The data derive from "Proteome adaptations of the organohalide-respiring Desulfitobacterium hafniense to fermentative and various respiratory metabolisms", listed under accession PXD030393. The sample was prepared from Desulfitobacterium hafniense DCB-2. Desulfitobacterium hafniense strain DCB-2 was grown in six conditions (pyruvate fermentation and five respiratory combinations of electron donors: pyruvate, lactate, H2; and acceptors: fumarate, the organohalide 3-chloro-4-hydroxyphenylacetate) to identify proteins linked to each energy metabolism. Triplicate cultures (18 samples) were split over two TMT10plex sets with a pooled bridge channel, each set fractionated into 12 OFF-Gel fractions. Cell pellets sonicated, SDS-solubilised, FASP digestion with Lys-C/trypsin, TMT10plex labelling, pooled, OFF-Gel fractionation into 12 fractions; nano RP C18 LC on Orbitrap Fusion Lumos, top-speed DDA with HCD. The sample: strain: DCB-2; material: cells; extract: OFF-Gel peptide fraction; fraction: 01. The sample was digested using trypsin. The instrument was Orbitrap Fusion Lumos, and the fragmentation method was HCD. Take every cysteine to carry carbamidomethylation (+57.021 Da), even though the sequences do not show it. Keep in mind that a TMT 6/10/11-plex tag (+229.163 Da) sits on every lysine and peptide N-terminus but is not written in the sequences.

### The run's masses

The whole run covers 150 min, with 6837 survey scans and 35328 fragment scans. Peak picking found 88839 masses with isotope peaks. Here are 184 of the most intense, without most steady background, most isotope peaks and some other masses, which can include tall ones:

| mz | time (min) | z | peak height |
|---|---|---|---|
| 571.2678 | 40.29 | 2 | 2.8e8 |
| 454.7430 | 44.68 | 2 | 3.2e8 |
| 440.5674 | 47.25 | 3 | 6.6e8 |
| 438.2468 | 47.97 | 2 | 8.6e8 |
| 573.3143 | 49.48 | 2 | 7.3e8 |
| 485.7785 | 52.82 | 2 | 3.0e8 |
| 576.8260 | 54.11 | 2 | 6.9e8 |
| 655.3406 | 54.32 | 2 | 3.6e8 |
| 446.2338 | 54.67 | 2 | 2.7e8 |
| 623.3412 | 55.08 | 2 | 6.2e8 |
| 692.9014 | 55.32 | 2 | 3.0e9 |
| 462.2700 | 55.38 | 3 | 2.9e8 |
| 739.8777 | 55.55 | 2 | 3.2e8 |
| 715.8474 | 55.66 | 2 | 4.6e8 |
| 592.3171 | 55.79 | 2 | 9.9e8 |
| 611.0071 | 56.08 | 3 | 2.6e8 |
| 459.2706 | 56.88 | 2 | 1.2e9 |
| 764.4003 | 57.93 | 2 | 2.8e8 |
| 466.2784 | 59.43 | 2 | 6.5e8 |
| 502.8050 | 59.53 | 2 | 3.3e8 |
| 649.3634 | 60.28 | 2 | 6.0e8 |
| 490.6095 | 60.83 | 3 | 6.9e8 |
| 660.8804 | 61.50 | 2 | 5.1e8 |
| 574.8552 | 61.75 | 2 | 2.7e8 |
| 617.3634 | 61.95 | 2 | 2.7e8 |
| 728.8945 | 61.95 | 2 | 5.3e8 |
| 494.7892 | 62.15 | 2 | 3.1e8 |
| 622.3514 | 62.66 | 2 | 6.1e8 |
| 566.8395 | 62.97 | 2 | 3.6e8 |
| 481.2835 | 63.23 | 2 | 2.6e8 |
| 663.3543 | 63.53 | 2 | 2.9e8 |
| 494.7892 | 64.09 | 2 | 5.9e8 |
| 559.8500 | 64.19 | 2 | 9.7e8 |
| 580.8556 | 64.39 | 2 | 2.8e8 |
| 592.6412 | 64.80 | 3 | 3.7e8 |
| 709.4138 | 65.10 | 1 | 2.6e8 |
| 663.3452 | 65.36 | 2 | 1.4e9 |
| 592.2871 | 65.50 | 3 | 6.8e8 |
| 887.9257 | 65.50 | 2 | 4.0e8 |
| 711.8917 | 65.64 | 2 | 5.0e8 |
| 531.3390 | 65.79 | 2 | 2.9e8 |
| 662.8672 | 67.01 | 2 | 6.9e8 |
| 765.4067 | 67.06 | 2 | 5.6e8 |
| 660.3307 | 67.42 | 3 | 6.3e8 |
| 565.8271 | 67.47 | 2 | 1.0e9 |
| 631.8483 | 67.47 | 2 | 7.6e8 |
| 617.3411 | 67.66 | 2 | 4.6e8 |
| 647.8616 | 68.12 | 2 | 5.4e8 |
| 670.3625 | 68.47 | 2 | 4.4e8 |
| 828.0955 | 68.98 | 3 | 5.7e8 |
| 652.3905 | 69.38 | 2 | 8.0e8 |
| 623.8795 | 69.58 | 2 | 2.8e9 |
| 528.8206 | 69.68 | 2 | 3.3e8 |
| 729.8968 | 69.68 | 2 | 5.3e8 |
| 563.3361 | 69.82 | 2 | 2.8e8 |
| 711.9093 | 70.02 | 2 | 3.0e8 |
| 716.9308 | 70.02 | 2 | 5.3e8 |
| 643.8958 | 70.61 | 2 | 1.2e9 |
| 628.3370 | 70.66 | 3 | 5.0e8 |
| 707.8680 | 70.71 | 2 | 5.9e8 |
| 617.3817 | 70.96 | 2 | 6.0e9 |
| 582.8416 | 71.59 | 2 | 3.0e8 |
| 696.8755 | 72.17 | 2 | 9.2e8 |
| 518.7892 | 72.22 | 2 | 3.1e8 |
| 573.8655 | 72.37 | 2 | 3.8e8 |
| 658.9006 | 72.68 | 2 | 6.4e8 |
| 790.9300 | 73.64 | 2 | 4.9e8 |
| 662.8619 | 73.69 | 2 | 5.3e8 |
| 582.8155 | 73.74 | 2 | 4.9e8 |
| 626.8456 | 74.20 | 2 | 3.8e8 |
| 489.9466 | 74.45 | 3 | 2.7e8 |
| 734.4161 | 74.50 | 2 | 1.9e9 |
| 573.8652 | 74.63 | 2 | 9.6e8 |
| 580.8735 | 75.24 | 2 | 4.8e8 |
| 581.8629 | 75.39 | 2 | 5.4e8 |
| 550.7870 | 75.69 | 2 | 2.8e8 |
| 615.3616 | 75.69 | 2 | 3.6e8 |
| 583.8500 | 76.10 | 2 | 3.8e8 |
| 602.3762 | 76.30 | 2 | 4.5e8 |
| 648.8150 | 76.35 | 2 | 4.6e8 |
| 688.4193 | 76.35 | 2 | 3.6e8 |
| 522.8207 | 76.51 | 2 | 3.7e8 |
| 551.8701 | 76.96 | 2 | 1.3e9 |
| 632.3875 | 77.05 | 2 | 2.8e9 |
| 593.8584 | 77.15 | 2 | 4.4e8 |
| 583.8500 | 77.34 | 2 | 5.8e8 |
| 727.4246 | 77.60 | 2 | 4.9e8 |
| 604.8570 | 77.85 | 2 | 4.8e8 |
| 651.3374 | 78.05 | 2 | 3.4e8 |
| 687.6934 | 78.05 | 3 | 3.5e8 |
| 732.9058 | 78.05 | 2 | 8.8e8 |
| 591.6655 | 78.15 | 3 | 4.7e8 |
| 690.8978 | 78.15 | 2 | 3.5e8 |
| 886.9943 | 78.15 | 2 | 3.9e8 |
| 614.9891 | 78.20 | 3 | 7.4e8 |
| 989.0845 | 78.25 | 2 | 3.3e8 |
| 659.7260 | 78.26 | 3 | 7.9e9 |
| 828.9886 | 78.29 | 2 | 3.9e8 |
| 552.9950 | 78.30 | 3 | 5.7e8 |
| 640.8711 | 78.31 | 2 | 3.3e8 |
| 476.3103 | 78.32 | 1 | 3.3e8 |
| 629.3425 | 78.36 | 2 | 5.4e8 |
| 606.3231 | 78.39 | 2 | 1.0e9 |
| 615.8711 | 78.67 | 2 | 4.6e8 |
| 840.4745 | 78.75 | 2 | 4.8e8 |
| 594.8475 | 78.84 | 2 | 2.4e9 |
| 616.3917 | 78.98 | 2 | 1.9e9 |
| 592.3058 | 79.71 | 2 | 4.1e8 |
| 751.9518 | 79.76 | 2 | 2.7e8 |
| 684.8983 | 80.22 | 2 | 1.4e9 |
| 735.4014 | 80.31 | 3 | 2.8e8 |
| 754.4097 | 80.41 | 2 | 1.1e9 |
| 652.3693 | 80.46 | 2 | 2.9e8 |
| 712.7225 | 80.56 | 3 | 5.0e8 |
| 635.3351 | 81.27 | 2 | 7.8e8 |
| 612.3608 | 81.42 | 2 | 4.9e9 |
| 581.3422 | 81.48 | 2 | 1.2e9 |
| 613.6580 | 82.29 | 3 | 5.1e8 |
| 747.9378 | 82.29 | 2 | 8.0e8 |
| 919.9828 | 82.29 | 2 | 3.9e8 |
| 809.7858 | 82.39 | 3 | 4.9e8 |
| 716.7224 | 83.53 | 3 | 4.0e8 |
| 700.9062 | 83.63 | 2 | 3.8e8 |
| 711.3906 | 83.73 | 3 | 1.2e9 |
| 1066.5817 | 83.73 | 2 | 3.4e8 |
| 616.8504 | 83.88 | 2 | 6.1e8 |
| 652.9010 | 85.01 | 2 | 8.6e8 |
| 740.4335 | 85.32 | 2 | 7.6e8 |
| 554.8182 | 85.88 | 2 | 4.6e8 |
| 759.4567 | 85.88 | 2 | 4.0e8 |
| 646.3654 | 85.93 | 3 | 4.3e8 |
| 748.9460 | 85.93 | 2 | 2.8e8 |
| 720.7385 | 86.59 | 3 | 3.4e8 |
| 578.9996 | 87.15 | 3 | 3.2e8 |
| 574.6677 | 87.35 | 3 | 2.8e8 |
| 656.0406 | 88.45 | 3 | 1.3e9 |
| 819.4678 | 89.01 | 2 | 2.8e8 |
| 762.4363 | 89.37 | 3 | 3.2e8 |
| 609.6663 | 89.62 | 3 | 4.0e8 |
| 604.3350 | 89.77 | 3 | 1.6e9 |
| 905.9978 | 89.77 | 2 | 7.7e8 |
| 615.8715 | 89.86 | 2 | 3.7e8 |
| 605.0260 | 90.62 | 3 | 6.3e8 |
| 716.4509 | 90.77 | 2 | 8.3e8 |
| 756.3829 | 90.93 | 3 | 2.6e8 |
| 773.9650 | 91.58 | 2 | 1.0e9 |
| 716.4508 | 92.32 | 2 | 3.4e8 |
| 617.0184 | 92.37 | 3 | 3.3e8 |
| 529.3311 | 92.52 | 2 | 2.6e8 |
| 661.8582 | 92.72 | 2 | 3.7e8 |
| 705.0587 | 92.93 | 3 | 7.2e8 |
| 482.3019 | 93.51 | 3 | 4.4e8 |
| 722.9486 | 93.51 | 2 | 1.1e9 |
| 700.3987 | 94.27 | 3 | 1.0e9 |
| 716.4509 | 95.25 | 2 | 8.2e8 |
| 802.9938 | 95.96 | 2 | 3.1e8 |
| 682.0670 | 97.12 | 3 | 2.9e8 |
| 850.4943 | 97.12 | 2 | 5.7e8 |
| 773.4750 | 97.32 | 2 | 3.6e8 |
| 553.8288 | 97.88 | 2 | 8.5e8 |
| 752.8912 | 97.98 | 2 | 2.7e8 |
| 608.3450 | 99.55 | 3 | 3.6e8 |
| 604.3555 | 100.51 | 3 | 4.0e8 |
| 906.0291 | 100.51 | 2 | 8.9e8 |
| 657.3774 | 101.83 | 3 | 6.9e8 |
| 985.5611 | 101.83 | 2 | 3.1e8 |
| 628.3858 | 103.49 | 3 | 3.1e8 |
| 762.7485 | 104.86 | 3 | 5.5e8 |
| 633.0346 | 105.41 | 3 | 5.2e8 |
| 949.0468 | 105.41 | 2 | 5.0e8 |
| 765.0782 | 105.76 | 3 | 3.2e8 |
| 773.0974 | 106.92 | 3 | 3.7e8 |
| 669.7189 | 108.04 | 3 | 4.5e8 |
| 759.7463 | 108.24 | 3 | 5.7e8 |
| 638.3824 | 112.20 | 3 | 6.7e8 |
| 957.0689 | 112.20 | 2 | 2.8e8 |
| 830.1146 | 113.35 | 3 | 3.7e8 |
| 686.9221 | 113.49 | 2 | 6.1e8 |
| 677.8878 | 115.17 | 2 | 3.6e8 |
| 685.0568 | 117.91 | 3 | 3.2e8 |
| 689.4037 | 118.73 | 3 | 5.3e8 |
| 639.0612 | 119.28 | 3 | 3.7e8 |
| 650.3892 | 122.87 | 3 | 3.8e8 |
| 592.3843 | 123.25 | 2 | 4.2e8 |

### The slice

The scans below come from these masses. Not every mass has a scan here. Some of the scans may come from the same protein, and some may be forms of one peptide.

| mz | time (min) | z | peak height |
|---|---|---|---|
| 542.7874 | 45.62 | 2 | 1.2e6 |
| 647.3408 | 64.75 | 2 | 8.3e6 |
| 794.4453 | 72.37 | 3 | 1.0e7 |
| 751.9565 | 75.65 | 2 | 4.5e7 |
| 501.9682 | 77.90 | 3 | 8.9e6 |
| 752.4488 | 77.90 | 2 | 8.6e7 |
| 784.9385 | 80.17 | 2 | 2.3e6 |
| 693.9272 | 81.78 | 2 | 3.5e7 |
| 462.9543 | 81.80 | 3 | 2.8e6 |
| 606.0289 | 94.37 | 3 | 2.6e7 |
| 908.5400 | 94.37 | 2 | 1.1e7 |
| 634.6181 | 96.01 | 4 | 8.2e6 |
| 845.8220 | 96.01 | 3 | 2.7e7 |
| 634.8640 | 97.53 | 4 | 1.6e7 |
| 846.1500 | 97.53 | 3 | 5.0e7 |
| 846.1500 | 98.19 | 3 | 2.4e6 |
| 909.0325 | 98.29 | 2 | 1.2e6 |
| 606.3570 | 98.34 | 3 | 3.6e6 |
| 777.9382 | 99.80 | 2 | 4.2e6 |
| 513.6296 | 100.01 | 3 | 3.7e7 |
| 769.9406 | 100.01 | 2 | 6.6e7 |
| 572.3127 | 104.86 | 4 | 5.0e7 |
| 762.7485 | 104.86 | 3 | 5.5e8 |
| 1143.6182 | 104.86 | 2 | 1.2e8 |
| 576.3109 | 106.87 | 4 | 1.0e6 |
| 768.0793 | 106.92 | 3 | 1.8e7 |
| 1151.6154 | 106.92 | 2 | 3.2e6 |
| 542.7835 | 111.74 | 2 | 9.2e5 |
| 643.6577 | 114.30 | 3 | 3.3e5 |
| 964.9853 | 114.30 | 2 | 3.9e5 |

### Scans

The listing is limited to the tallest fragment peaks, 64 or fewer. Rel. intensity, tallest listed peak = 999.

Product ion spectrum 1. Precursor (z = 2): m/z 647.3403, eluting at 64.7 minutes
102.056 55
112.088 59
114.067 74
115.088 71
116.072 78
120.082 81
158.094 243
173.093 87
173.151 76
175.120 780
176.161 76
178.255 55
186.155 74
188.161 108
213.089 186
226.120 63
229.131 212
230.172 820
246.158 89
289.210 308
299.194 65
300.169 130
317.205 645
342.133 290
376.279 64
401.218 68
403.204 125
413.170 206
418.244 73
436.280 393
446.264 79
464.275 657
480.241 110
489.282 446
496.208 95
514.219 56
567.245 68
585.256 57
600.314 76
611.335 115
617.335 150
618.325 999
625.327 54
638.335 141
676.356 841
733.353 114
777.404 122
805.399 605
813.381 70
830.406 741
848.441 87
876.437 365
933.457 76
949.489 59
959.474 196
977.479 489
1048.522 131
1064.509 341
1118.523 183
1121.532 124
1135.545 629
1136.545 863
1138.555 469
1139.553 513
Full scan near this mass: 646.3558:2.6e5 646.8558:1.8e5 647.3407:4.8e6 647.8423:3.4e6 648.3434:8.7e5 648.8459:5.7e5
Peptide: SFPDEATAAR [99%]
Source protein: Short-chain dehydrogenase/reductase SDR (Dhaf_2477, B8FU91)
What each peak is: {"175.120": "y1", "246.158": "y2", "418.244": "y4", "489.282": "y5", "618.325": "y6", "733.353": "y7", "830.406": "y8", "317.205": "b1", "464.275": "b2", "676.356": "b4", "805.399": "b5", "876.437": "b6", "977.479": "b7", "1048.522": "b8", "158.094": "y1-NH3", "229.131": "y2-NH3", "300.169": "y3-NH3", "401.218": "y4-NH3", "600.314": "y6-H2O", "813.381": "y8-NH3", "480.241": "y9-H2O++", "446.264": "b2-H2O", "959.474": "b7-H2O", "289.210": "a1", "436.280": "a2", "777.404": "a5", "848.441": "a6", "949.489": "a7", "638.335": "prec-H2O++", "173.093": "internal-AT", "213.089": "internal-PD", "342.133": "internal-PDE", "413.170": "internal-PDEA", "514.219": "internal-PDEAT", "585.256": "internal-PDEATA", "102.056": "imm(E)", "112.088": "imm(R-NH3)", "120.082": "imm(F)", "230.172": "intact tag"}

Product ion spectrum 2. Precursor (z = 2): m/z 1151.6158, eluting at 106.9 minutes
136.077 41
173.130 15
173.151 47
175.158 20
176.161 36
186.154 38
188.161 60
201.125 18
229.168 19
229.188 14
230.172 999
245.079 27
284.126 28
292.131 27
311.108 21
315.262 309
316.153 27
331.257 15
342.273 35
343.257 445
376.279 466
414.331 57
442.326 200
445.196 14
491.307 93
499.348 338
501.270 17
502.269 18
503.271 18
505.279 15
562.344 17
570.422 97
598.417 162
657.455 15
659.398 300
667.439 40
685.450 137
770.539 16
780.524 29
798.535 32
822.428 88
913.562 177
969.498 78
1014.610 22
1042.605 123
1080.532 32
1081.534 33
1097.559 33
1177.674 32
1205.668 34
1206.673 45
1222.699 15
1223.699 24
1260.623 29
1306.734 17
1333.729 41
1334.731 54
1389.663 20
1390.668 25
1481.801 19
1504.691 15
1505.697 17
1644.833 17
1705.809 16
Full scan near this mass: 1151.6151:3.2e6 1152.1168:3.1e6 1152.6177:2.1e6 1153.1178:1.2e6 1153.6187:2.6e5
Peptide: IVGVSLDEYQFM[Dioxidation]PADK [90%]
Source protein: Uncharacterized protein (Dhaf_3720, B8FRH6)
What each peak is: {"376.279": "y1", "491.307": "y2", "562.344": "y3", "659.398": "y4", "822.428": "y5", "969.498": "y6", "1097.559": "y7", "1260.623": "y8", "1389.663": "y9", "1504.691": "y10", "343.257": "b1", "442.326": "b2", "499.348": "b3", "598.417": "b4", "685.450": "b5", "798.535": "b6", "913.562": "b7", "1042.605": "b8", "1205.668": "b9", "1333.729": "b10", "1080.532": "y7-NH3", "667.439": "b5-H2O", "780.524": "b6-H2O", "315.262": "a1", "414.331": "a2", "570.422": "a4", "657.455": "a5", "770.539": "a6", "1014.610": "a8", "1177.674": "a9", "173.130": "internal-SL-CO", "201.125": "internal-SL", "245.079": "internal-DE", "284.126": "internal-PAD", "292.131": "internal-YQ", "311.108": "internal-FM[Dioxidation]", "316.153": "internal-SLD", "445.196": "internal-SLDE", "136.077": "imm(Y)", "230.172": "intact tag", "1081.534": "y7-NH3 isotope", "1206.673": "b9 isotope", "1334.731": "b10 isotope", "1390.668": "y9 isotope", "1505.697": "y10 isotope"}

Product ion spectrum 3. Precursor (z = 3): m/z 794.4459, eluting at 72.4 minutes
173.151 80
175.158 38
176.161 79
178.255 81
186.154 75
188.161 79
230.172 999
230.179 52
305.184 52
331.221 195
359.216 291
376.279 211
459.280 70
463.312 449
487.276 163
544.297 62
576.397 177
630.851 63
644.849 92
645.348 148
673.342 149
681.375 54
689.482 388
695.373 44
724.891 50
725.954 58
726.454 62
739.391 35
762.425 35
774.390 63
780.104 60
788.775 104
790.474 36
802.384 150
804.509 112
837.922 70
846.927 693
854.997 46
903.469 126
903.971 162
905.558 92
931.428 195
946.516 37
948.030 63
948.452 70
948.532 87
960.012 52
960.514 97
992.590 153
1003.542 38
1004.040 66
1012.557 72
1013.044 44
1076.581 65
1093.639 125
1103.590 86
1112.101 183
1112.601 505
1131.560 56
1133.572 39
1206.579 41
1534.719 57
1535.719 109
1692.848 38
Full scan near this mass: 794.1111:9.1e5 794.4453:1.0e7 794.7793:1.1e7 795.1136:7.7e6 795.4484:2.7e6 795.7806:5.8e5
Peptide: EQGEEEKTSTDLISK [99%]
Source protein: Ferritin (Dhaf_2260, B8FST0)
What each peak is: {"376.279": "y1", "463.312": "y2", "576.397": "y3", "689.482": "y4", "804.509": "y5", "905.558": "y6", "992.590": "y7", "1093.639": "y8", "725.954": "y9++", "790.474": "y10++", "854.997": "y11++", "948.030": "y13++", "359.216": "b1", "487.276": "b2", "544.297": "b3", "673.342": "b4", "802.384": "b5", "931.428": "b6", "644.849": "b7++", "695.373": "b8++", "1692.848": "b11", "846.927": "b11++", "903.469": "b12++", "960.012": "b13++", "1003.542": "y14-NH3++", "837.922": "b11-H2O++", "331.221": "a1", "459.280": "a2", "645.348": "a4", "774.390": "a5", "788.775": "prec-NH3+++", "230.172": "intact tag", "726.454": "y9++ isotope", "903.971": "b12++ isotope", "948.532": "y13++ isotope", "960.514": "b13++ isotope", "1004.040": "y14-NH3++ isotope"}

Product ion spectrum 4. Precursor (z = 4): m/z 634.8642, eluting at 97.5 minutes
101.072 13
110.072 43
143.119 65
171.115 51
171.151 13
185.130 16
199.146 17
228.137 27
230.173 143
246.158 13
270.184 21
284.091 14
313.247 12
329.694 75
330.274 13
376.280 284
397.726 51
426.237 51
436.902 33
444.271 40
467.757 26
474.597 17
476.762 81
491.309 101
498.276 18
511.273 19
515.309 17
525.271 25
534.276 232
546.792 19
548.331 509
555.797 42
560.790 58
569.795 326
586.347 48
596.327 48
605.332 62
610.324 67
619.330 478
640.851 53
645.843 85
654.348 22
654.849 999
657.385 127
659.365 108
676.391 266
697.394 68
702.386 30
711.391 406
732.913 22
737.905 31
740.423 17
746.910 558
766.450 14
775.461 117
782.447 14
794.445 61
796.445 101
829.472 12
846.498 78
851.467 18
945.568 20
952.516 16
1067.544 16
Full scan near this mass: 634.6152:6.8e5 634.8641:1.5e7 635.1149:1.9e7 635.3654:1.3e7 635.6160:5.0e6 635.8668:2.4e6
Peptide: VDAAAHGTN[Deamidated]AVAIAVVAVQGDK [99%]
Source protein: Uncharacterized protein (Dhaf_3720, B8FRH6)
What each peak is: {"376.280": "y1", "491.309": "y2", "246.158": "y2++", "548.331": "y3", "676.391": "y4", "775.461": "y5", "846.498": "y6", "945.568": "y7", "444.271": "b2", "515.309": "b3", "586.347": "b4", "657.385": "b5", "794.445": "b6", "397.726": "b6++", "851.467": "b7", "426.237": "b7++", "952.516": "b8", "476.762": "b8++", "1067.544": "b9", "534.276": "b9++", "569.795": "b10++", "619.330": "b11++", "654.849": "b12++", "711.391": "b13++", "746.910": "b14++", "796.445": "b15++", "659.365": "y4-NH3", "329.694": "y4-H2O++", "829.472": "y6-NH3", "467.757": "b8-H2O++", "525.271": "b9-H2O++", "560.790": "b10-H2O++", "610.324": "b11-H2O++", "645.843": "b12-H2O++", "702.386": "b13-H2O++", "737.905": "b14-H2O++", "766.450": "a6", "143.119": "internal-AV-CO", "171.115": "internal-AV", "171.151": "internal-VV-CO", "185.130": "internal-AI", "199.146": "internal-VV", "228.137": "internal-VQ", "270.184": "internal-AVV", "101.072": "imm(Q)", "110.072": "imm(H)", "230.173": "intact tag"}

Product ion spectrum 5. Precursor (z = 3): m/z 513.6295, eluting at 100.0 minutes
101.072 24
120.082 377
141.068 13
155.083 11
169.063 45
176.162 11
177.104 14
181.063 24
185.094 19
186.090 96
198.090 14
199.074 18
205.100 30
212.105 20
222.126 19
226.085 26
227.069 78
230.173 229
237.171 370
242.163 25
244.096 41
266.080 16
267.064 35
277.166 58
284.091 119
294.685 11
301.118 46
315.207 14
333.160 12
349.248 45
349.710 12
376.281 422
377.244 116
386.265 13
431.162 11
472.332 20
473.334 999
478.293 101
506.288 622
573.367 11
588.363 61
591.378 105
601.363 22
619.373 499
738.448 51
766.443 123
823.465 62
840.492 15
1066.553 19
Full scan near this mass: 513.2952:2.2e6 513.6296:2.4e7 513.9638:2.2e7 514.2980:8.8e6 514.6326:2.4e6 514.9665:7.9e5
Peptide: FELFGQDPK [99%]
Source protein: Ferritin (Dhaf_2260, B8FST0)
What each peak is: {"376.281": "y1", "473.334": "y2", "237.171": "y2++", "588.363": "y3", "294.685": "y3++", "377.244": "b1", "506.288": "b2", "619.373": "b3", "766.443": "b4", "823.465": "b5", "1066.553": "b7", "349.710": "y4-H2O++", "601.363": "b3-H2O", "349.248": "a1", "478.293": "a2", "591.378": "a3", "738.448": "a4", "177.104": "internal-FG-CO", "186.090": "internal-GQ", "205.100": "internal-FG", "244.096": "internal-QD", "301.118": "internal-GQD", "333.160": "internal-FGQ", "101.072": "imm(Q)", "120.082": "imm(F)", "230.173": "intact tag"}

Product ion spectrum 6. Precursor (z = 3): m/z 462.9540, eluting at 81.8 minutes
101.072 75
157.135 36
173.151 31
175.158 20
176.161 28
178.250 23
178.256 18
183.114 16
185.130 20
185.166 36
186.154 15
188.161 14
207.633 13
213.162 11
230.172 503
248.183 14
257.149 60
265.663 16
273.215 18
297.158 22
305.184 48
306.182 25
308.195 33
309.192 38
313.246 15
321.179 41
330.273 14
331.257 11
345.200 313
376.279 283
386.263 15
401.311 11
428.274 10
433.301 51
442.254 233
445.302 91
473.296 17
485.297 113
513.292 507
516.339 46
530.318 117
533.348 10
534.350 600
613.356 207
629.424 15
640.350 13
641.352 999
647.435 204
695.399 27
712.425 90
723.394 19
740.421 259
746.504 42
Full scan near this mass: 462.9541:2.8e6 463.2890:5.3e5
Peptide: DPAQVLASK [99%]
Source protein: Uncharacterized protein (Dhaf_3720, B8FRH6)
What each peak is: {"376.279": "y1", "534.350": "y3", "647.435": "y4", "746.504": "y5", "345.200": "b1", "442.254": "b2", "513.292": "b3", "641.352": "b4", "740.421": "b5", "445.302": "y2-H2O", "516.339": "y3-H2O", "629.424": "y4-H2O", "723.394": "b5-NH3", "485.297": "a3", "613.356": "a4", "712.425": "a5", "157.135": "internal-LA-CO", "185.130": "internal-LA", "185.166": "internal-VL-CO", "213.162": "internal-VL", "297.158": "internal-PAQ", "101.072": "imm(Q)", "230.172": "intact tag"}

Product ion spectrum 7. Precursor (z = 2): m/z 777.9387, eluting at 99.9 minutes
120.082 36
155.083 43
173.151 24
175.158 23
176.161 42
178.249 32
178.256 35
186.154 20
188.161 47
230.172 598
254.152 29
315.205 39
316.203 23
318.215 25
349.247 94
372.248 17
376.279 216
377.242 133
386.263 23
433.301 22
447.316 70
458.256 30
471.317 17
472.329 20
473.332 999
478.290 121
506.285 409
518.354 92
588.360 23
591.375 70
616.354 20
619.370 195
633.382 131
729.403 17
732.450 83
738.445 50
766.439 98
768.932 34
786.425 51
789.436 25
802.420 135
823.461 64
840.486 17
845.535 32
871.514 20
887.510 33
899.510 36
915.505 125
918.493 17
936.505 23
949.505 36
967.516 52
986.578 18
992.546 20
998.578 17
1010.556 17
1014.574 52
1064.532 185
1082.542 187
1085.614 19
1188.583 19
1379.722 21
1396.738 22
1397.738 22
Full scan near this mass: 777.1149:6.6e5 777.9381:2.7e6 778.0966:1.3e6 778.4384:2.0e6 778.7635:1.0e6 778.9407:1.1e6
Peptide: not identified

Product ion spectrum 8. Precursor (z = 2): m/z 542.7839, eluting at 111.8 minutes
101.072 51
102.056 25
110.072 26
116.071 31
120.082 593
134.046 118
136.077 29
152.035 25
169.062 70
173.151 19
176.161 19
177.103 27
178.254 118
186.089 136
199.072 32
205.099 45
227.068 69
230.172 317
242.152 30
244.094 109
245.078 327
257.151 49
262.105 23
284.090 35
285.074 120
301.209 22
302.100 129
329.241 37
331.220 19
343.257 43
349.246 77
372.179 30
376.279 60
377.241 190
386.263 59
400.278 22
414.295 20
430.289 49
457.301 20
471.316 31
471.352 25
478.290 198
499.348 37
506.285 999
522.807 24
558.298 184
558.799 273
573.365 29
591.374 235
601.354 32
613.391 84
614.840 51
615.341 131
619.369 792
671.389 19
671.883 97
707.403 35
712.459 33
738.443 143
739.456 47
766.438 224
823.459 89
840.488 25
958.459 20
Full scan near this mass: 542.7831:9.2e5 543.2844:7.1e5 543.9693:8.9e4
Compared with scan 5, this peptide measures about 454.31 Da lighter. The peaks in common include scan 5's b1, b2, b3, b4 and b5. Moved by the same mass: that scan's y3 to 134.046 (y1 here).
Peptide: FELFGQD [98%]
Source protein: Ferritin (Dhaf_2260, B8FST0)
What each peak is: {"134.046": "y1", "262.105": "y2", "377.241": "b1", "506.285": "b2", "619.369": "b3", "766.438": "b4", "823.459": "b5", "244.094": "y2-H2O", "245.078": "y2-NH3", "302.100": "y3-NH3", "601.354": "b3-H2O", "349.246": "a1", "478.290": "a2", "591.374": "a3", "738.443": "a4", "177.103": "internal-FG-CO", "186.089": "internal-GQ", "205.099": "internal-FG", "101.072": "imm(Q)", "102.056": "imm(E)", "120.082": "imm(F)", "230.172": "intact tag"}

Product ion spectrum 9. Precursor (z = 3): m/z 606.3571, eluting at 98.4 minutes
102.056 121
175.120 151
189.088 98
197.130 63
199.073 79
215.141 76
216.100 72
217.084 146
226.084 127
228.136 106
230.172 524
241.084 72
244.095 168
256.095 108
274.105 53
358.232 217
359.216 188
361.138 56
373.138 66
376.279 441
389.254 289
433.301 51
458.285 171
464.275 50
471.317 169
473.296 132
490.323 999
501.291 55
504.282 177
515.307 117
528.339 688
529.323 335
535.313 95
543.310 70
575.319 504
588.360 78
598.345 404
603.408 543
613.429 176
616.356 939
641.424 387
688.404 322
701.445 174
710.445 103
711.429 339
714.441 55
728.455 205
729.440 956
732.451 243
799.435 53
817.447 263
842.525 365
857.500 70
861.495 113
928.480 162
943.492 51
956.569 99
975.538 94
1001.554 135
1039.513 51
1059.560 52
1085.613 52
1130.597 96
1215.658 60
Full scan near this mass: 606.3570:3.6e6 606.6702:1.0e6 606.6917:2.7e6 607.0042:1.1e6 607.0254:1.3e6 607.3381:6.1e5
Peptide: EVASLLNEQ[Deamidated]INK [99%]
Source protein: Ferritin (Dhaf_2260, B8FST0)
What each peak is: {"376.279": "y1", "490.323": "y2", "603.408": "y3", "732.451": "y4", "861.495": "y5", "975.538": "y6", "359.216": "b1", "458.285": "b2", "529.323": "b3", "616.356": "b4", "729.440": "b5", "842.525": "b6", "956.569": "b7", "1085.613": "b8", "473.296": "y2-NH3", "714.441": "y4-H2O", "598.345": "b4-H2O", "711.429": "b5-H2O", "588.360": "a4", "701.445": "a5", "216.100": "internal-NE-CO", "226.084": "internal-NE-H2O", "228.136": "internal-LN", "244.095": "internal-NE", "373.138": "internal-NEQ[Deamidated]", "102.056": "imm(E)", "230.172": "intact tag"}

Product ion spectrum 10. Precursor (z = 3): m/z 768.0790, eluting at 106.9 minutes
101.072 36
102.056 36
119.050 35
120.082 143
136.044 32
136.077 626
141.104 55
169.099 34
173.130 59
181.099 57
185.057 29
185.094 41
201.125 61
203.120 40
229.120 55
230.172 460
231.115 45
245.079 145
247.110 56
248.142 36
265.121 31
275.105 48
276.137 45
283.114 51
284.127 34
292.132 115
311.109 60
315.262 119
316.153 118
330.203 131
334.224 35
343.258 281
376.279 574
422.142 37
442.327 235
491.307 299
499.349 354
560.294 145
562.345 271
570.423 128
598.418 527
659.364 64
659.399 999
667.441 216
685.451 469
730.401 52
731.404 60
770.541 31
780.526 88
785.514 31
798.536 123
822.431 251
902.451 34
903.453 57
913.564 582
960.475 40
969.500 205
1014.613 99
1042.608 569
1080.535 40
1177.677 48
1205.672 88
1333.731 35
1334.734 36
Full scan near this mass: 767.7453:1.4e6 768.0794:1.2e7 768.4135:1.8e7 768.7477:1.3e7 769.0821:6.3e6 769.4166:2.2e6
Same neutral mass as scan 2, in a different charge state and at about the same time. Shared peaks include scan 2's b9, b10, y1, y2, y3, y4, y5 and y6.
Peptide: IVGVSLDEYQFM[Dioxidation]PADK [90%]
Source protein: Uncharacterized protein (Dhaf_3720, B8FRH6)
What each peak is: {"376.279": "y1", "491.307": "y2", "562.345": "y3", "659.399": "y4", "330.203": "y4++", "822.431": "y5", "969.500": "y6", "902.451": "y13++", "343.258": "b1", "442.327": "b2", "499.349": "b3", "598.418": "b4", "685.451": "b5", "798.536": "b6", "913.564": "b7", "1042.608": "b8", "1205.672": "b9", "1333.731": "b10", "1080.535": "y7-NH3", "667.441": "b5-H2O", "780.526": "b6-H2O", "315.262": "a1", "570.423": "a4", "770.541": "a6", "1014.613": "a8", "1177.677": "a9", "141.104": "internal-PA-CO", "169.099": "internal-PA", "173.130": "internal-SL-CO", "201.125": "internal-SL", "229.120": "internal-LD", "245.079": "internal-DE", "248.142": "internal-QF-CO", "276.137": "internal-QF", "283.114": "internal-FM[Dioxidation]-CO", "284.127": "internal-PAD", "292.132": "internal-YQ", "311.109": "internal-FM[Dioxidation]", "316.153": "internal-SLD", "101.072": "imm(Q)", "102.056": "imm(E)", "120.082": "imm(F)", "136.077": "imm(Y)", "230.172": "intact tag", "1334.734": "b10 isotope"}

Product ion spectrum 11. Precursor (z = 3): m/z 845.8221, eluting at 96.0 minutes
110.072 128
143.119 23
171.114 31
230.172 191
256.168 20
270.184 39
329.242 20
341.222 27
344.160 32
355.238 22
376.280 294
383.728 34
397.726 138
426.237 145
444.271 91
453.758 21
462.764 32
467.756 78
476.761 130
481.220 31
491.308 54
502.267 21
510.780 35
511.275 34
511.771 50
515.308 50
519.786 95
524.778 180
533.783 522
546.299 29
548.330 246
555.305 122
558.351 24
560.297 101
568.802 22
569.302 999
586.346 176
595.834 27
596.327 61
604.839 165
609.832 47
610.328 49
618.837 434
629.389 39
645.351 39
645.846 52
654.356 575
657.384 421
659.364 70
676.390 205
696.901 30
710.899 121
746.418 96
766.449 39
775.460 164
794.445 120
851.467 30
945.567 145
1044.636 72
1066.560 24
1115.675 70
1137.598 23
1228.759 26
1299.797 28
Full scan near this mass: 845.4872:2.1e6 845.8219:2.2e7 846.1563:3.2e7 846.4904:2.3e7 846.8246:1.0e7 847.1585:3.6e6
Compared with scan 4, this peptide measures about 0.98 Da lighter. The peaks in common include that scan's b7++, b8++, y1, y2, y3, y4, y5 and y7. Shifted by that mass, divided by the ion's charge: scan 4's b9 to 1066.560, b9++ to 533.783, b10++ to 569.302, b11++ to 618.837, b12++ to 654.356.
Peptide: VDAAAHGTNAVAIAVVAVQGDK [99%]
Source protein: Uncharacterized protein (Dhaf_3720, B8FRH6)
What each peak is: {"376.280": "y1", "491.308": "y2", "548.330": "y3", "676.390": "y4", "775.460": "y5", "945.567": "y7", "1044.636": "y8", "1115.675": "y9", "1228.759": "y10", "1299.797": "y11", "329.242": "b1", "444.271": "b2", "515.308": "b3", "586.346": "b4", "657.384": "b5", "794.445": "b6", "397.726": "b6++", "851.467": "b7", "426.237": "b7++", "476.761": "b8++", "1066.560": "b9", "533.783": "b9++", "1137.598": "b10", "569.302": "b10++", "618.837": "b11++", "654.356": "b12++", "710.899": "b13++", "746.418": "b14++", "659.364": "y4-NH3", "467.756": "b8-H2O++", "524.778": "b9-H2O++", "560.297": "b10-H2O++", "609.832": "b11-H2O++", "610.328": "b11-NH3++", "645.351": "b12-H2O++", "645.846": "b12-NH3++", "558.351": "a4", "629.389": "a5", "766.449": "a6", "143.119": "internal-AV-CO", "171.114": "internal-AV", "256.168": "internal-AIA", "270.184": "internal-AVV", "341.222": "internal-AVVA", "344.160": "internal-GTNA", "355.238": "internal-AVAI", "110.072": "imm(H)", "230.172": "intact tag"}

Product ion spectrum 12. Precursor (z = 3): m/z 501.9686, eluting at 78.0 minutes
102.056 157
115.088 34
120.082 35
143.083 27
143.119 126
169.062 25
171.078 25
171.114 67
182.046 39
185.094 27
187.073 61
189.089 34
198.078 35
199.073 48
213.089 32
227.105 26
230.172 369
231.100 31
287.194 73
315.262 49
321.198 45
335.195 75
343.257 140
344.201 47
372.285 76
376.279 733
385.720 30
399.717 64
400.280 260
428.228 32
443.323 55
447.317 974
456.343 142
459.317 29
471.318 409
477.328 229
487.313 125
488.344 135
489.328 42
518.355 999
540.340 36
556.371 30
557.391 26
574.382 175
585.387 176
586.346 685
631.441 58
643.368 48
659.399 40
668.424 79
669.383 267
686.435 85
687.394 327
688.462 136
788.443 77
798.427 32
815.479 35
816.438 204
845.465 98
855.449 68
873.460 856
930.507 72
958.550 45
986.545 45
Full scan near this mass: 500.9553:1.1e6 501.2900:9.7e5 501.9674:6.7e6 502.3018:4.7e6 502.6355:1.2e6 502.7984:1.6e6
Peptide: GLAN[Deamidated]TEGLAAK [99%]
Source protein: Uncharacterized protein (Dhaf_3720, B8FRH6)
What each peak is: {"376.279": "y1", "447.317": "y2", "518.355": "y3", "631.441": "y4", "688.462": "y5", "287.194": "b1", "400.280": "b2", "471.318": "b3", "586.346": "b4", "687.394": "b5", "816.438": "b6", "873.460": "b7", "986.545": "b8", "669.383": "b5-H2O", "798.427": "b6-H2O", "855.449": "b7-H2O", "372.285": "a2", "443.323": "a3", "659.399": "a5", "788.443": "a6", "845.465": "a7", "958.550": "a8", "115.088": "internal-AA-CO", "143.083": "internal-AA", "143.119": "internal-GL-CO", "171.114": "internal-GL", "187.073": "internal-AN[Deamidated]", "213.089": "internal-TE-H2O", "231.100": "internal-TE", "102.056": "imm(E)", "230.172": "intact tag"}

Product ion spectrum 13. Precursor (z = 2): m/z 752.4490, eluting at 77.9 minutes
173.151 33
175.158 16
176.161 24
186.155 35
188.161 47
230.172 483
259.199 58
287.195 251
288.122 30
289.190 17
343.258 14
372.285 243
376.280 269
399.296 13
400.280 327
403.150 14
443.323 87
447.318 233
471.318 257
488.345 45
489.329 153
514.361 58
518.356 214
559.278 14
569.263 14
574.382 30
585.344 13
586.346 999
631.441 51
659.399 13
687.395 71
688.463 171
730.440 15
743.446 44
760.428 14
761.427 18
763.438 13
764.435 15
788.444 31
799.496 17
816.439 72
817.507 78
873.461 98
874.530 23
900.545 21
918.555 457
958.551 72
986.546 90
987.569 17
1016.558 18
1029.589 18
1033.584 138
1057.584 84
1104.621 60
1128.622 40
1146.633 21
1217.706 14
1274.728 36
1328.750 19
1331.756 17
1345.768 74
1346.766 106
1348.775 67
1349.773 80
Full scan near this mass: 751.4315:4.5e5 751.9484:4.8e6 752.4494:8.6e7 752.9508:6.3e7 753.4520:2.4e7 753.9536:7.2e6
The same neutral mass as scan 12, in a different charge state and at about the same time. The peaks in common include that scan's b6, b7, b8, y1, y2, y3, y4 and y5.
Peptide: GLAN[Deamidated]TEGLAAK [99%]
Source protein: Uncharacterized protein (Dhaf_3720, B8FRH6)
What each peak is: {"376.280": "y1", "447.318": "y2", "518.356": "y3", "631.441": "y4", "688.463": "y5", "817.507": "y6", "918.555": "y7", "1033.584": "y8", "1104.621": "y9", "1217.706": "y10", "287.195": "b1", "400.280": "b2", "471.318": "b3", "586.346": "b4", "687.395": "b5", "816.439": "b6", "873.461": "b7", "986.546": "b8", "1057.584": "b9", "1128.622": "b10", "799.496": "y6-H2O", "900.545": "y7-H2O", "1016.558": "y8-NH3", "259.199": "a1", "372.285": "a2", "443.323": "a3", "659.399": "a5", "788.444": "a6", "958.551": "a8", "1029.589": "a9", "743.446": "prec-H2O++", "288.122": "internal-AN[Deamidated]T", "403.150": "internal-N[Deamidated]TEG", "230.172": "intact tag"}

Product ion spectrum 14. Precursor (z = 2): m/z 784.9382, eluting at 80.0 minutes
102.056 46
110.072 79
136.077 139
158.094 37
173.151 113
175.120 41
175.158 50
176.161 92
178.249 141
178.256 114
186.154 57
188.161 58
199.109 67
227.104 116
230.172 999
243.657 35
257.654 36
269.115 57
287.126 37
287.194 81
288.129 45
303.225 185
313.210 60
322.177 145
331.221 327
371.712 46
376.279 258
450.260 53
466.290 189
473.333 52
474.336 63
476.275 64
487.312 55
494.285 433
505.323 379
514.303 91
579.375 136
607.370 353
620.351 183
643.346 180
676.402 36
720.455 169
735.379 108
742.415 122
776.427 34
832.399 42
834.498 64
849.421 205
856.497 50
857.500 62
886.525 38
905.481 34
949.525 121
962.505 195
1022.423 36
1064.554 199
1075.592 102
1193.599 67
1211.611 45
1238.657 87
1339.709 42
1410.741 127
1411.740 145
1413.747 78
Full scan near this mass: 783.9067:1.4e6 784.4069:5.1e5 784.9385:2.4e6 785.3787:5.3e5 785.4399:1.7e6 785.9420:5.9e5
Peptide: TYLLNN[Deamidated]DEK [99%]
Source protein: Ferritin (Dhaf_2260, B8FST0)
What each peak is: {"376.279": "y1", "505.323": "y2", "620.351": "y3", "735.379": "y4", "849.421": "y5", "962.505": "y6", "1075.592": "y7", "1238.657": "y8", "331.221": "b1", "494.285": "b2", "607.370": "b3", "720.455": "b4", "834.498": "b5", "949.525": "b6", "1064.554": "b7", "1193.599": "b8", "487.312": "y2-H2O", "832.399": "y5-NH3", "476.275": "b2-H2O", "303.225": "a1", "466.290": "a2", "579.375": "a3", "776.427": "prec-NH3++", "102.056": "imm(E)", "136.077": "imm(Y)", "230.172": "intact tag"}

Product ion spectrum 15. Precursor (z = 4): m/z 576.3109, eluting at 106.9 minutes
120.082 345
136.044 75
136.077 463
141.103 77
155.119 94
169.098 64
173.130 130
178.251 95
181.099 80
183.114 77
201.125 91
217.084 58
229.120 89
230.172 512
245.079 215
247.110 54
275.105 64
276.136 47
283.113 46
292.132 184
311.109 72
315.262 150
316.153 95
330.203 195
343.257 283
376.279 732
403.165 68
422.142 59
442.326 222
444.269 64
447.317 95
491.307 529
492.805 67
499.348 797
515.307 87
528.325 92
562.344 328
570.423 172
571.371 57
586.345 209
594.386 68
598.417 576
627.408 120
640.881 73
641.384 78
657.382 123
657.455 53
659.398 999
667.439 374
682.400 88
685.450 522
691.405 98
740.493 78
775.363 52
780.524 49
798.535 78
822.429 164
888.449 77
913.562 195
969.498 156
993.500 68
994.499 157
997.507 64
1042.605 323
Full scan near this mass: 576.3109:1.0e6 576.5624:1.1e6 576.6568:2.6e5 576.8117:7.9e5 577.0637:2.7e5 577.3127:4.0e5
The same neutral mass as scan 10, at another charge and at about the same time. Recurring here: scan 10's b8, y1, y2, y3, y4, y4++, y5 and y6.
Peptide: IVGVSLDEYQFM[Dioxidation]PADK [90%]
Source protein: Uncharacterized protein (Dhaf_3720, B8FRH6)
What each peak is: {"376.279": "y1", "491.307": "y2", "562.344": "y3", "659.398": "y4", "330.203": "y4++", "822.429": "y5", "969.498": "y6", "343.257": "b1", "442.326": "b2", "499.348": "b3", "598.417": "b4", "685.450": "b5", "798.535": "b6", "913.562": "b7", "1042.605": "b8", "641.384": "y4-H2O", "667.439": "b5-H2O", "780.524": "b6-H2O", "315.262": "a1", "570.423": "a4", "657.455": "a5", "141.103": "internal-PA-CO", "169.098": "internal-PA", "173.130": "internal-SL-CO", "183.114": "internal-SL-H2O", "201.125": "internal-SL", "217.084": "internal-DE-CO", "229.120": "internal-LD", "245.079": "internal-DE", "276.136": "internal-QF", "283.113": "internal-FM[Dioxidation]-CO", "292.132": "internal-YQ", "311.109": "internal-FM[Dioxidation]", "316.153": "internal-SLD", "120.082": "imm(F)", "136.077": "imm(Y)", "230.172": "intact tag"}

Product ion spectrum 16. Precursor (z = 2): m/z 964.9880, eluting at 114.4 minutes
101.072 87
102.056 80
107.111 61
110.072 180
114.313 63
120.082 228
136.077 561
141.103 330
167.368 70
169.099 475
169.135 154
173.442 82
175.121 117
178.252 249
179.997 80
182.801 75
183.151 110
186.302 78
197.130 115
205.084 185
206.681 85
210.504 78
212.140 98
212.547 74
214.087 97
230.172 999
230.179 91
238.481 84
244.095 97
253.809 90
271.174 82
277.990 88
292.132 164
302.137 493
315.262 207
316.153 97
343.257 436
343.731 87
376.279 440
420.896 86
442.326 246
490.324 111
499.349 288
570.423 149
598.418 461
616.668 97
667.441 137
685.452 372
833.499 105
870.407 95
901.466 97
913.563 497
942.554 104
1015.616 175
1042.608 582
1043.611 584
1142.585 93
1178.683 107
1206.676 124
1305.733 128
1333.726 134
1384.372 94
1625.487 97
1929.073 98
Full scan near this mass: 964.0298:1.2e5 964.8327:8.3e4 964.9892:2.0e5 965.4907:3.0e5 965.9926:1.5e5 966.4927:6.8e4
Relative to scan 15, the neutral mass is about 373.25 Da lighter. The peaks in common include that scan's b1, b2, b3, b4, b5, b7 and b8.
Peptide: IVGVSLDEYQFM[Oxidation]PAD [99%]
Source protein: Uncharacterized protein (Dhaf_3720, B8FRH6)
What each peak is: {"205.084": "y2", "302.137": "y3", "343.257": "b1", "442.326": "b2", "499.349": "b3", "598.418": "b4", "685.452": "b5", "913.563": "b7", "1042.608": "b8", "1333.726": "b10", "667.441": "b5-H2O", "315.262": "a1", "570.423": "a4", "1305.733": "a10", "316.153": "internal-SLD", "101.072": "imm(Q)", "102.056": "imm(E)", "120.082": "imm(F)", "136.077": "imm(Y)", "230.172": "intact tag", "1043.611": "b8 isotope"}

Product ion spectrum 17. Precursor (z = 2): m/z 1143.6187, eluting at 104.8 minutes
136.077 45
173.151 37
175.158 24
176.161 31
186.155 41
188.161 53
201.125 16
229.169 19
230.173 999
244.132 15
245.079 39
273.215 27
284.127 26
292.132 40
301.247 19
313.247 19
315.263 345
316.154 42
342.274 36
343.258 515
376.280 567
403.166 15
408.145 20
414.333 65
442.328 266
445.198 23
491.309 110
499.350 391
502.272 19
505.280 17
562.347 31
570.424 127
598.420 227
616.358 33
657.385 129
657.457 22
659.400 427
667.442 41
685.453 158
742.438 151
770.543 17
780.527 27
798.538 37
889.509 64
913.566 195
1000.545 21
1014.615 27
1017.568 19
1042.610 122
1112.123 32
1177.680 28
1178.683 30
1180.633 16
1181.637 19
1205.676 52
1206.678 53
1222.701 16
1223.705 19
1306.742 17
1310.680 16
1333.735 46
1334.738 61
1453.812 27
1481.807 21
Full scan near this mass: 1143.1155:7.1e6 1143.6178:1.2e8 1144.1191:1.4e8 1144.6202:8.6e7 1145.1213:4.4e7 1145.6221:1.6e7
Against scan 16, the neutral mass is about 357.26 Da heavier. Recurring here: that scan's b1, b2, b3, b4, b5, b7, b8 and b10. Moved by the same mass: scan 16's y2 to 562.347 (y3 here), y3 to 659.400 (y4 here).
Peptide: IVGVSLDEYQFM[Oxidation]PADK [99%]
Source protein: Uncharacterized protein (Dhaf_3720, B8FRH6)
What each peak is: {"376.280": "y1", "491.309": "y2", "562.347": "y3", "659.400": "y4", "343.258": "b1", "442.328": "b2", "499.350": "b3", "598.420": "b4", "685.453": "b5", "798.538": "b6", "913.566": "b7", "1042.610": "b8", "1205.676": "b9", "1333.735": "b10", "742.438": "y5-CH4SO", "889.509": "y6-CH4SO", "1017.568": "y7-CH4SO", "1180.633": "y8-CH4SO", "667.442": "b5-H2O", "780.527": "b6-H2O", "315.263": "a1", "414.333": "a2", "570.424": "a4", "657.457": "a5", "770.543": "a6", "1014.615": "a8", "1177.680": "a9", "201.125": "internal-SL", "244.132": "internal-GVS", "245.079": "internal-DE", "284.127": "internal-PAD", "292.132": "internal-YQ", "316.154": "internal-SLD", "408.145": "internal-DEY", "445.198": "internal-SLDE", "136.077": "imm(Y)", "230.173": "intact tag", "1178.683": "a9 isotope", "1181.637": "y8-CH4SO isotope", "1206.678": "b9 isotope", "1334.738": "b10 isotope"}

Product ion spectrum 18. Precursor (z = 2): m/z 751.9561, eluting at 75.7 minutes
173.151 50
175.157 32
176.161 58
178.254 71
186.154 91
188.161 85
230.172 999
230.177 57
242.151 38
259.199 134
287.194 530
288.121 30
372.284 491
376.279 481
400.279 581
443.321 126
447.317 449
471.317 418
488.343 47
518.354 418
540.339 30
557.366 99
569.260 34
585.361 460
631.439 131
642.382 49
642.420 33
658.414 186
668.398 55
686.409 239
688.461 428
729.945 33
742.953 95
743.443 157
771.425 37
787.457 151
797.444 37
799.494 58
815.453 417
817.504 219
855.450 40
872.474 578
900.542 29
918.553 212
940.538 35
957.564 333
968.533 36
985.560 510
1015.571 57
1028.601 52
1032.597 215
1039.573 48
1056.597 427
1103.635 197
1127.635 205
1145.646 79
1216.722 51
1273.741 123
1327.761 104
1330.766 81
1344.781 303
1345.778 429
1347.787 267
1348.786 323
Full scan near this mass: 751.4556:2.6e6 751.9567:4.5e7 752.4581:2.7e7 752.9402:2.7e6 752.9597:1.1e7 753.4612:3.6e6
Compared with scan 13, this peptide measures about 0.99 Da lighter. The peaks in common include scan 13's b3, y1, y2, y3, y4, y5, y6 and y7. Moved by the same mass: scan 13's b4 to 585.361, b5 to 686.409, b6 to 815.453, b7 to 872.474, b8 to 985.560.
Peptide: GLANTEGLAAK [99%]
Source protein: Uncharacterized protein (Dhaf_3720, B8FRH6)
What each peak is: {"376.279": "y1", "447.317": "y2", "518.354": "y3", "631.439": "y4", "688.461": "y5", "817.504": "y6", "918.553": "y7", "1032.597": "y8", "1103.635": "y9", "1216.722": "y10", "287.194": "b1", "400.279": "b2", "471.317": "b3", "585.361": "b4", "686.409": "b5", "815.453": "b6", "872.474": "b7", "985.560": "b8", "1056.597": "b9", "1127.635": "b10", "799.494": "y6-H2O", "900.542": "y7-H2O", "1015.571": "y8-NH3", "668.398": "b5-H2O", "797.444": "b6-H2O", "855.450": "b7-NH3", "968.533": "b8-NH3", "1039.573": "b9-NH3", "259.199": "a1", "372.284": "a2", "443.321": "a3", "557.366": "a4", "658.414": "a5", "787.457": "a6", "957.564": "a8", "1028.601": "a9", "742.953": "prec-H2O++", "743.443": "prec-NH3++", "242.151": "internal-GLA", "288.121": "internal-TEG", "230.172": "intact tag"}

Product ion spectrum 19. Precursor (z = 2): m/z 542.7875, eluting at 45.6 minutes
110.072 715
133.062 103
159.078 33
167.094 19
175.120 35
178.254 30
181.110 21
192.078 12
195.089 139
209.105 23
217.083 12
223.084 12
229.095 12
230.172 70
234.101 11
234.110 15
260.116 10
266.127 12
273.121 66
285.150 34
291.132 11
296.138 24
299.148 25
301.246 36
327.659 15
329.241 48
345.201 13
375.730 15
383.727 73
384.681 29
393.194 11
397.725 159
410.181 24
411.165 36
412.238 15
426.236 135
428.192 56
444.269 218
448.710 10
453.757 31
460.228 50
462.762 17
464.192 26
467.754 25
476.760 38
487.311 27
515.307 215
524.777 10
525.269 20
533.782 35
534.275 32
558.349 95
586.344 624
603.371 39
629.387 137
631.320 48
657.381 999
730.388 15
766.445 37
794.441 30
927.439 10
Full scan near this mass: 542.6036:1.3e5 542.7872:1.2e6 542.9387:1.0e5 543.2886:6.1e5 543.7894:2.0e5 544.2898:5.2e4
Compared with scan 11, this peptide measures about 1450.88 Da lighter. Shared peaks include scan 11's b2, b3, b4, b5, b6, b6++, b7++ and b8++.
Peptide: VDAAAHGTN [99%]
Source protein: Uncharacterized protein (Dhaf_3720, B8FRH6)
What each peak is: {"133.062": "y1", "234.110": "y2", "291.132": "y3", "428.192": "y4", "329.241": "b1", "444.269": "b2", "515.307": "b3", "586.344": "b4", "657.381": "b5", "794.441": "b6", "397.725": "b6++", "426.236": "b7++", "476.760": "b8++", "217.083": "y2-NH3", "273.121": "y3-H2O", "410.181": "y4-H2O", "411.165": "y4-NH3", "467.754": "b8-H2O++", "301.246": "a1", "487.311": "a3", "558.349": "a4", "629.387": "a5", "766.445": "a6", "533.782": "prec-H2O++", "534.275": "prec-NH3++", "159.078": "internal-GT", "167.094": "internal-HG-CO", "181.110": "internal-AH-CO", "195.089": "internal-HG", "209.105": "internal-AH", "266.127": "internal-AHG", "296.138": "internal-HGT", "110.072": "imm(H)", "230.172": "intact tag"}

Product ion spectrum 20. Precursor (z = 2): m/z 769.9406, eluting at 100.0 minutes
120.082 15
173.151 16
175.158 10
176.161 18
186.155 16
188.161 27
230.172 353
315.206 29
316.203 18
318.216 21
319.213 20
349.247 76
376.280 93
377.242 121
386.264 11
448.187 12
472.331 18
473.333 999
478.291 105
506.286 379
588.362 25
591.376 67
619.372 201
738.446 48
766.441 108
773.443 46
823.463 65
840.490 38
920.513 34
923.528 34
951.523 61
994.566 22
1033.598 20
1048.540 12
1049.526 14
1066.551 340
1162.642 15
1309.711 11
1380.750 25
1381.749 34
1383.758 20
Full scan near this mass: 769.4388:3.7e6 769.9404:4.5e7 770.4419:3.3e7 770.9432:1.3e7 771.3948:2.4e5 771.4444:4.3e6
The same neutral mass as scan 5, in a different charge state and at about the same time. Recurring here: scan 5's b2, b3, b4, b5, b7, y1, y2 and y3.
Peptide: FELFGQDPK [99%]
Source protein: Ferritin (Dhaf_2260, B8FST0)
What each peak is: {"376.280": "y1", "473.333": "y2", "588.362": "y3", "773.443": "y5", "920.513": "y6", "1033.598": "y7", "1162.642": "y8", "377.242": "b1", "506.286": "b2", "619.372": "b3", "766.441": "b4", "823.463": "b5", "951.523": "b6", "1066.551": "b7", "1048.540": "b7-H2O", "1049.526": "b7-NH3", "349.247": "a1", "478.291": "a2", "591.376": "a3", "738.446": "a4", "923.528": "a6", "448.187": "internal-FGQD", "120.082": "imm(F)", "230.172": "intact tag"}

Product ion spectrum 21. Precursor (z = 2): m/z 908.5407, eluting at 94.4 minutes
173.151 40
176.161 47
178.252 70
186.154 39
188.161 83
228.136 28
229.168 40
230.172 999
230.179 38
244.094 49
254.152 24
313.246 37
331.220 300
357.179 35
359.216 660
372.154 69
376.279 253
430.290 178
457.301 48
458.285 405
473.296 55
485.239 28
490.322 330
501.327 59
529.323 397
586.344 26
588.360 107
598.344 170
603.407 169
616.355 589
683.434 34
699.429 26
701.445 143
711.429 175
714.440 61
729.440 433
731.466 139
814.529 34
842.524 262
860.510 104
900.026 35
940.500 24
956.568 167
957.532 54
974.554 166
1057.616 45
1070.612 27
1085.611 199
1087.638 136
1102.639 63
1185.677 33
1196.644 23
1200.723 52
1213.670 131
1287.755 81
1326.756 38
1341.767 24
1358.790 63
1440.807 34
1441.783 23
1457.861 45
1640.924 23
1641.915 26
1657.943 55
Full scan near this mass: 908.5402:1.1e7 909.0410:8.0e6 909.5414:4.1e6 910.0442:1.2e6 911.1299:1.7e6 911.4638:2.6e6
Compared with scan 9, the neutral mass is about 0.98 Da lighter. Shared peaks include that scan's b4, b5, b6, b7, b8, y1, y2 and y3. Shifted by that mass: scan 9's y4 to 731.466, y5 to 860.510, y6 to 974.554.
Peptide: EVASLLNEQINK [99%]
Source protein: Ferritin (Dhaf_2260, B8FST0)
What each peak is: {"376.279": "y1", "490.322": "y2", "603.407": "y3", "731.466": "y4", "860.510": "y5", "974.554": "y6", "1087.638": "y7", "1200.723": "y8", "1287.755": "y9", "1358.790": "y10", "1457.861": "y11", "359.216": "b1", "458.285": "b2", "529.323": "b3", "616.355": "b4", "729.440": "b5", "842.524": "b6", "956.568": "b7", "1085.611": "b8", "1213.670": "b9", "1326.756": "b10", "1440.807": "b11", "473.296": "y2-NH3", "714.440": "y4-NH3", "957.532": "y6-NH3", "1070.612": "y7-NH3", "1341.767": "y10-NH3", "598.344": "b4-H2O", "711.429": "b5-H2O", "1196.644": "b9-NH3", "331.220": "a1", "430.290": "a2", "501.327": "a3", "588.360": "a4", "701.445": "a5", "814.529": "a6", "1057.616": "a8", "1185.677": "a9", "900.026": "prec-NH3++", "228.136": "internal-LN", "244.094": "internal-NE", "357.179": "internal-LNE", "372.154": "internal-NEQ", "485.239": "internal-LNEQ", "230.172": "intact tag"}

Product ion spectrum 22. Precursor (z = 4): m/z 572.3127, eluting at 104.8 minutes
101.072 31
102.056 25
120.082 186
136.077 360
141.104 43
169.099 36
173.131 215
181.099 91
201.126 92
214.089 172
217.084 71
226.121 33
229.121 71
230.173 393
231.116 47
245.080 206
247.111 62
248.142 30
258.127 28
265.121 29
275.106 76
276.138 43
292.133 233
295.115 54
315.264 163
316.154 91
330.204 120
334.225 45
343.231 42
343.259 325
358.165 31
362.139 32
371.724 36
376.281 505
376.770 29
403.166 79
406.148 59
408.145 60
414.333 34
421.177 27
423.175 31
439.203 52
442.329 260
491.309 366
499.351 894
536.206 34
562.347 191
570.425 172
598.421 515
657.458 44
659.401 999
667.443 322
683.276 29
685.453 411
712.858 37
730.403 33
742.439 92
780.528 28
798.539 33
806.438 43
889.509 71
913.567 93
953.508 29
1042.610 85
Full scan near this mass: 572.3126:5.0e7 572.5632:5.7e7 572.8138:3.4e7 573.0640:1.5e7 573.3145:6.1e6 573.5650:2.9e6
Same neutral mass as scan 17, at another charge and at about the same time. Shared peaks include scan 17's b5, b6, b7, b8, y1, y2, y3 and y4.
Peptide: IVGVSLDEYQFM[Oxidation]PADK [99%]
Source protein: Uncharacterized protein (Dhaf_3720, B8FRH6)
What each peak is: {"376.281": "y1", "491.309": "y2", "562.347": "y3", "659.401": "y4", "330.204": "y4++", "806.438": "y5", "953.508": "y6", "343.259": "b1", "442.329": "b2", "499.351": "b3", "598.421": "b4", "685.453": "b5", "798.539": "b6", "913.567": "b7", "1042.610": "b8", "742.439": "y5-CH4SO", "889.509": "y6-CH4SO", "667.443": "b5-H2O", "780.528": "b6-H2O", "315.264": "a1", "414.333": "a2", "570.425": "a4", "657.458": "a5", "141.104": "internal-PA-CO", "169.099": "internal-PA", "173.131": "internal-SL-CO", "201.126": "internal-SL", "217.084": "internal-DE-CO", "229.121": "internal-LD", "245.080": "internal-DE", "248.142": "internal-QF-CO", "276.138": "internal-QF", "292.133": "internal-YQ", "295.115": "internal-FM[Oxidation]", "316.154": "internal-SLD", "358.165": "internal-LDE", "403.166": "internal-EYQ-H2O", "408.145": "internal-DEY", "421.177": "internal-EYQ", "423.175": "internal-QFM[Oxidation]", "439.203": "internal-YQF", "536.206": "internal-DEYQ", "101.072": "imm(Q)", "102.056": "imm(E)", "120.082": "imm(F)", "136.077": "imm(Y)", "230.173": "intact tag"}

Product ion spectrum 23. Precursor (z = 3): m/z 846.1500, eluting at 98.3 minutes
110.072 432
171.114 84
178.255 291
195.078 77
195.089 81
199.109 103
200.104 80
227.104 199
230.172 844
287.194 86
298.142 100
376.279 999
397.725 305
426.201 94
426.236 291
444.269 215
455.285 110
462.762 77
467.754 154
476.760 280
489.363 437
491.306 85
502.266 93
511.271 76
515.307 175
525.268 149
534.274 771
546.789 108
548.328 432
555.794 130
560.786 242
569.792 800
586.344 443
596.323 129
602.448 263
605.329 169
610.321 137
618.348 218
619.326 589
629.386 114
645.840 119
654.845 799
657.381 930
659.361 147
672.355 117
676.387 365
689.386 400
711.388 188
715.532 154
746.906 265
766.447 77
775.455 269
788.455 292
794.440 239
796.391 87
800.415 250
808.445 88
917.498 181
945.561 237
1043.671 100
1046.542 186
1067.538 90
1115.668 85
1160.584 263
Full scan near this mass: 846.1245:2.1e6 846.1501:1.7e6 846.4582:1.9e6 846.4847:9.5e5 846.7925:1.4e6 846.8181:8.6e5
Same neutral mass as scan 4, at another charge. Shared peaks include that scan's b13++, b14++, y1, y2, y3, y4, y5 and y7.
Peptide: VDAAAHGTN[Deamidated]AVAIAVVAVQGDK [99%]
Source protein: Uncharacterized protein (Dhaf_3720, B8FRH6)
What each peak is: {"376.279": "y1", "491.306": "y2", "548.328": "y3", "676.387": "y4", "775.455": "y5", "945.561": "y7", "1115.668": "y9", "444.269": "b2", "515.307": "b3", "586.344": "b4", "657.381": "b5", "794.440": "b6", "397.725": "b6++", "426.236": "b7++", "476.760": "b8++", "1067.538": "b9", "534.274": "b9++", "569.792": "b10++", "619.326": "b11++", "654.845": "b12++", "711.388": "b13++", "746.906": "b14++", "659.361": "y4-NH3", "467.754": "b8-H2O++", "525.268": "b9-H2O++", "560.786": "b10-H2O++", "610.321": "b11-H2O++", "645.840": "b12-H2O++", "629.386": "a5", "766.447": "a6", "171.114": "internal-AV", "195.089": "internal-HG", "110.072": "imm(H)", "230.172": "intact tag"}

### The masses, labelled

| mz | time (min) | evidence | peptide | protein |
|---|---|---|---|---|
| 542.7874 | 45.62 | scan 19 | VDAAAHGTN | Uncharacterized protein (B8FRH6) |
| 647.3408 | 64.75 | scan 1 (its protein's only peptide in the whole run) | SFPDEATAAR | Short-chain dehydrogenase/reductase SDR (B8FU91) (rests on one peptide) |
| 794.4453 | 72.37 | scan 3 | EQGEEEKTSTDLISK | Ferritin (B8FST0) |
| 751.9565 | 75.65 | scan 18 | GLANTEGLAAK | Uncharacterized protein (B8FRH6) |
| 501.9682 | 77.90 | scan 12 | GLAN[Deamidated]TEGLAAK | Uncharacterized protein (B8FRH6) |
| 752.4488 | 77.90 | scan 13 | GLAN[Deamidated]TEGLAAK | Uncharacterized protein (B8FRH6) |
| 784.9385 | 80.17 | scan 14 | TYLLNN[Deamidated]DEK | Ferritin (B8FST0) |
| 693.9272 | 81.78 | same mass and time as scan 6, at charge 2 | DPAQVLASK | Uncharacterized protein (B8FRH6) |
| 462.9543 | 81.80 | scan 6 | DPAQVLASK | Uncharacterized protein (B8FRH6) |
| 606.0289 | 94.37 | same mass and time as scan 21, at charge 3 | EVASLLNEQINK | Ferritin (B8FST0) |
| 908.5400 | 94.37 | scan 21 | EVASLLNEQINK | Ferritin (B8FST0) |
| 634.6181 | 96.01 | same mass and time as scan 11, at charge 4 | VDAAAHGTNAVAIAVVAVQGDK | Uncharacterized protein (B8FRH6) |
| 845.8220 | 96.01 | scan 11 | VDAAAHGTNAVAIAVVAVQGDK | Uncharacterized protein (B8FRH6) |
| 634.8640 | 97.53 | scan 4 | VDAAAHGTN[Deamidated]AVAIAVVAVQGDK | Uncharacterized protein (B8FRH6) |
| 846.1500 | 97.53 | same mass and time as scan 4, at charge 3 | VDAAAHGTN[Deamidated]AVAIAVVAVQGDK | Uncharacterized protein (B8FRH6) |
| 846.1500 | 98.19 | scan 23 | VDAAAHGTN[Deamidated]AVAIAVVAVQGDK | Uncharacterized protein (B8FRH6) |
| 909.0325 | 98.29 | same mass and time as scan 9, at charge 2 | EVASLLNEQ[Deamidated]INK | Ferritin (B8FST0) |
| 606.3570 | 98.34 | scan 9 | EVASLLNEQ[Deamidated]INK | Ferritin (B8FST0) |
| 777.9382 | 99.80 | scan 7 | no label | - |
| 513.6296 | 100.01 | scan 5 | FELFGQDPK | Ferritin (B8FST0) |
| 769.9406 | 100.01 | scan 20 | FELFGQDPK | Ferritin (B8FST0) |
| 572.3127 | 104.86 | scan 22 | IVGVSLDEYQFM[Oxidation]PADK | Uncharacterized protein (B8FRH6) |
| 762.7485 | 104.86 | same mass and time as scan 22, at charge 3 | IVGVSLDEYQFM[Oxidation]PADK | Uncharacterized protein (B8FRH6) |
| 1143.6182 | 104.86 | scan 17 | IVGVSLDEYQFM[Oxidation]PADK | Uncharacterized protein (B8FRH6) |
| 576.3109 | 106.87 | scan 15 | IVGVSLDEYQFM[Dioxidation]PADK | Uncharacterized protein (B8FRH6) |
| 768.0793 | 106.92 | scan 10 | IVGVSLDEYQFM[Dioxidation]PADK | Uncharacterized protein (B8FRH6) |
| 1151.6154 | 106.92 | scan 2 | IVGVSLDEYQFM[Dioxidation]PADK | Uncharacterized protein (B8FRH6) |
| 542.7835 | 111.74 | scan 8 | FELFGQD | Ferritin (B8FST0) |
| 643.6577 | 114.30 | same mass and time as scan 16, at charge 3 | IVGVSLDEYQFM[Oxidation]PAD | Uncharacterized protein (B8FRH6) |
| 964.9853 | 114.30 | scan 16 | IVGVSLDEYQFM[Oxidation]PAD | Uncharacterized protein (B8FRH6) |

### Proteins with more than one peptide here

- Scans 2, 4, 6, 10, 11, 12, 13, 15, 16, 17, 18, 19, 22 and 23: 6 peptides of Uncharacterized protein (Dhaf_3720, B8FRH6). These scans cover residues 41-78, 81-91 and 95-103 of its 183 residues.
- Scans 3, 5, 8, 9, 14, 20 and 21: 5 peptides of Ferritin (Dhaf_2260, B8FST0). These scans cover residues 5-16, 59-67 and 126-149 of its 170 residues.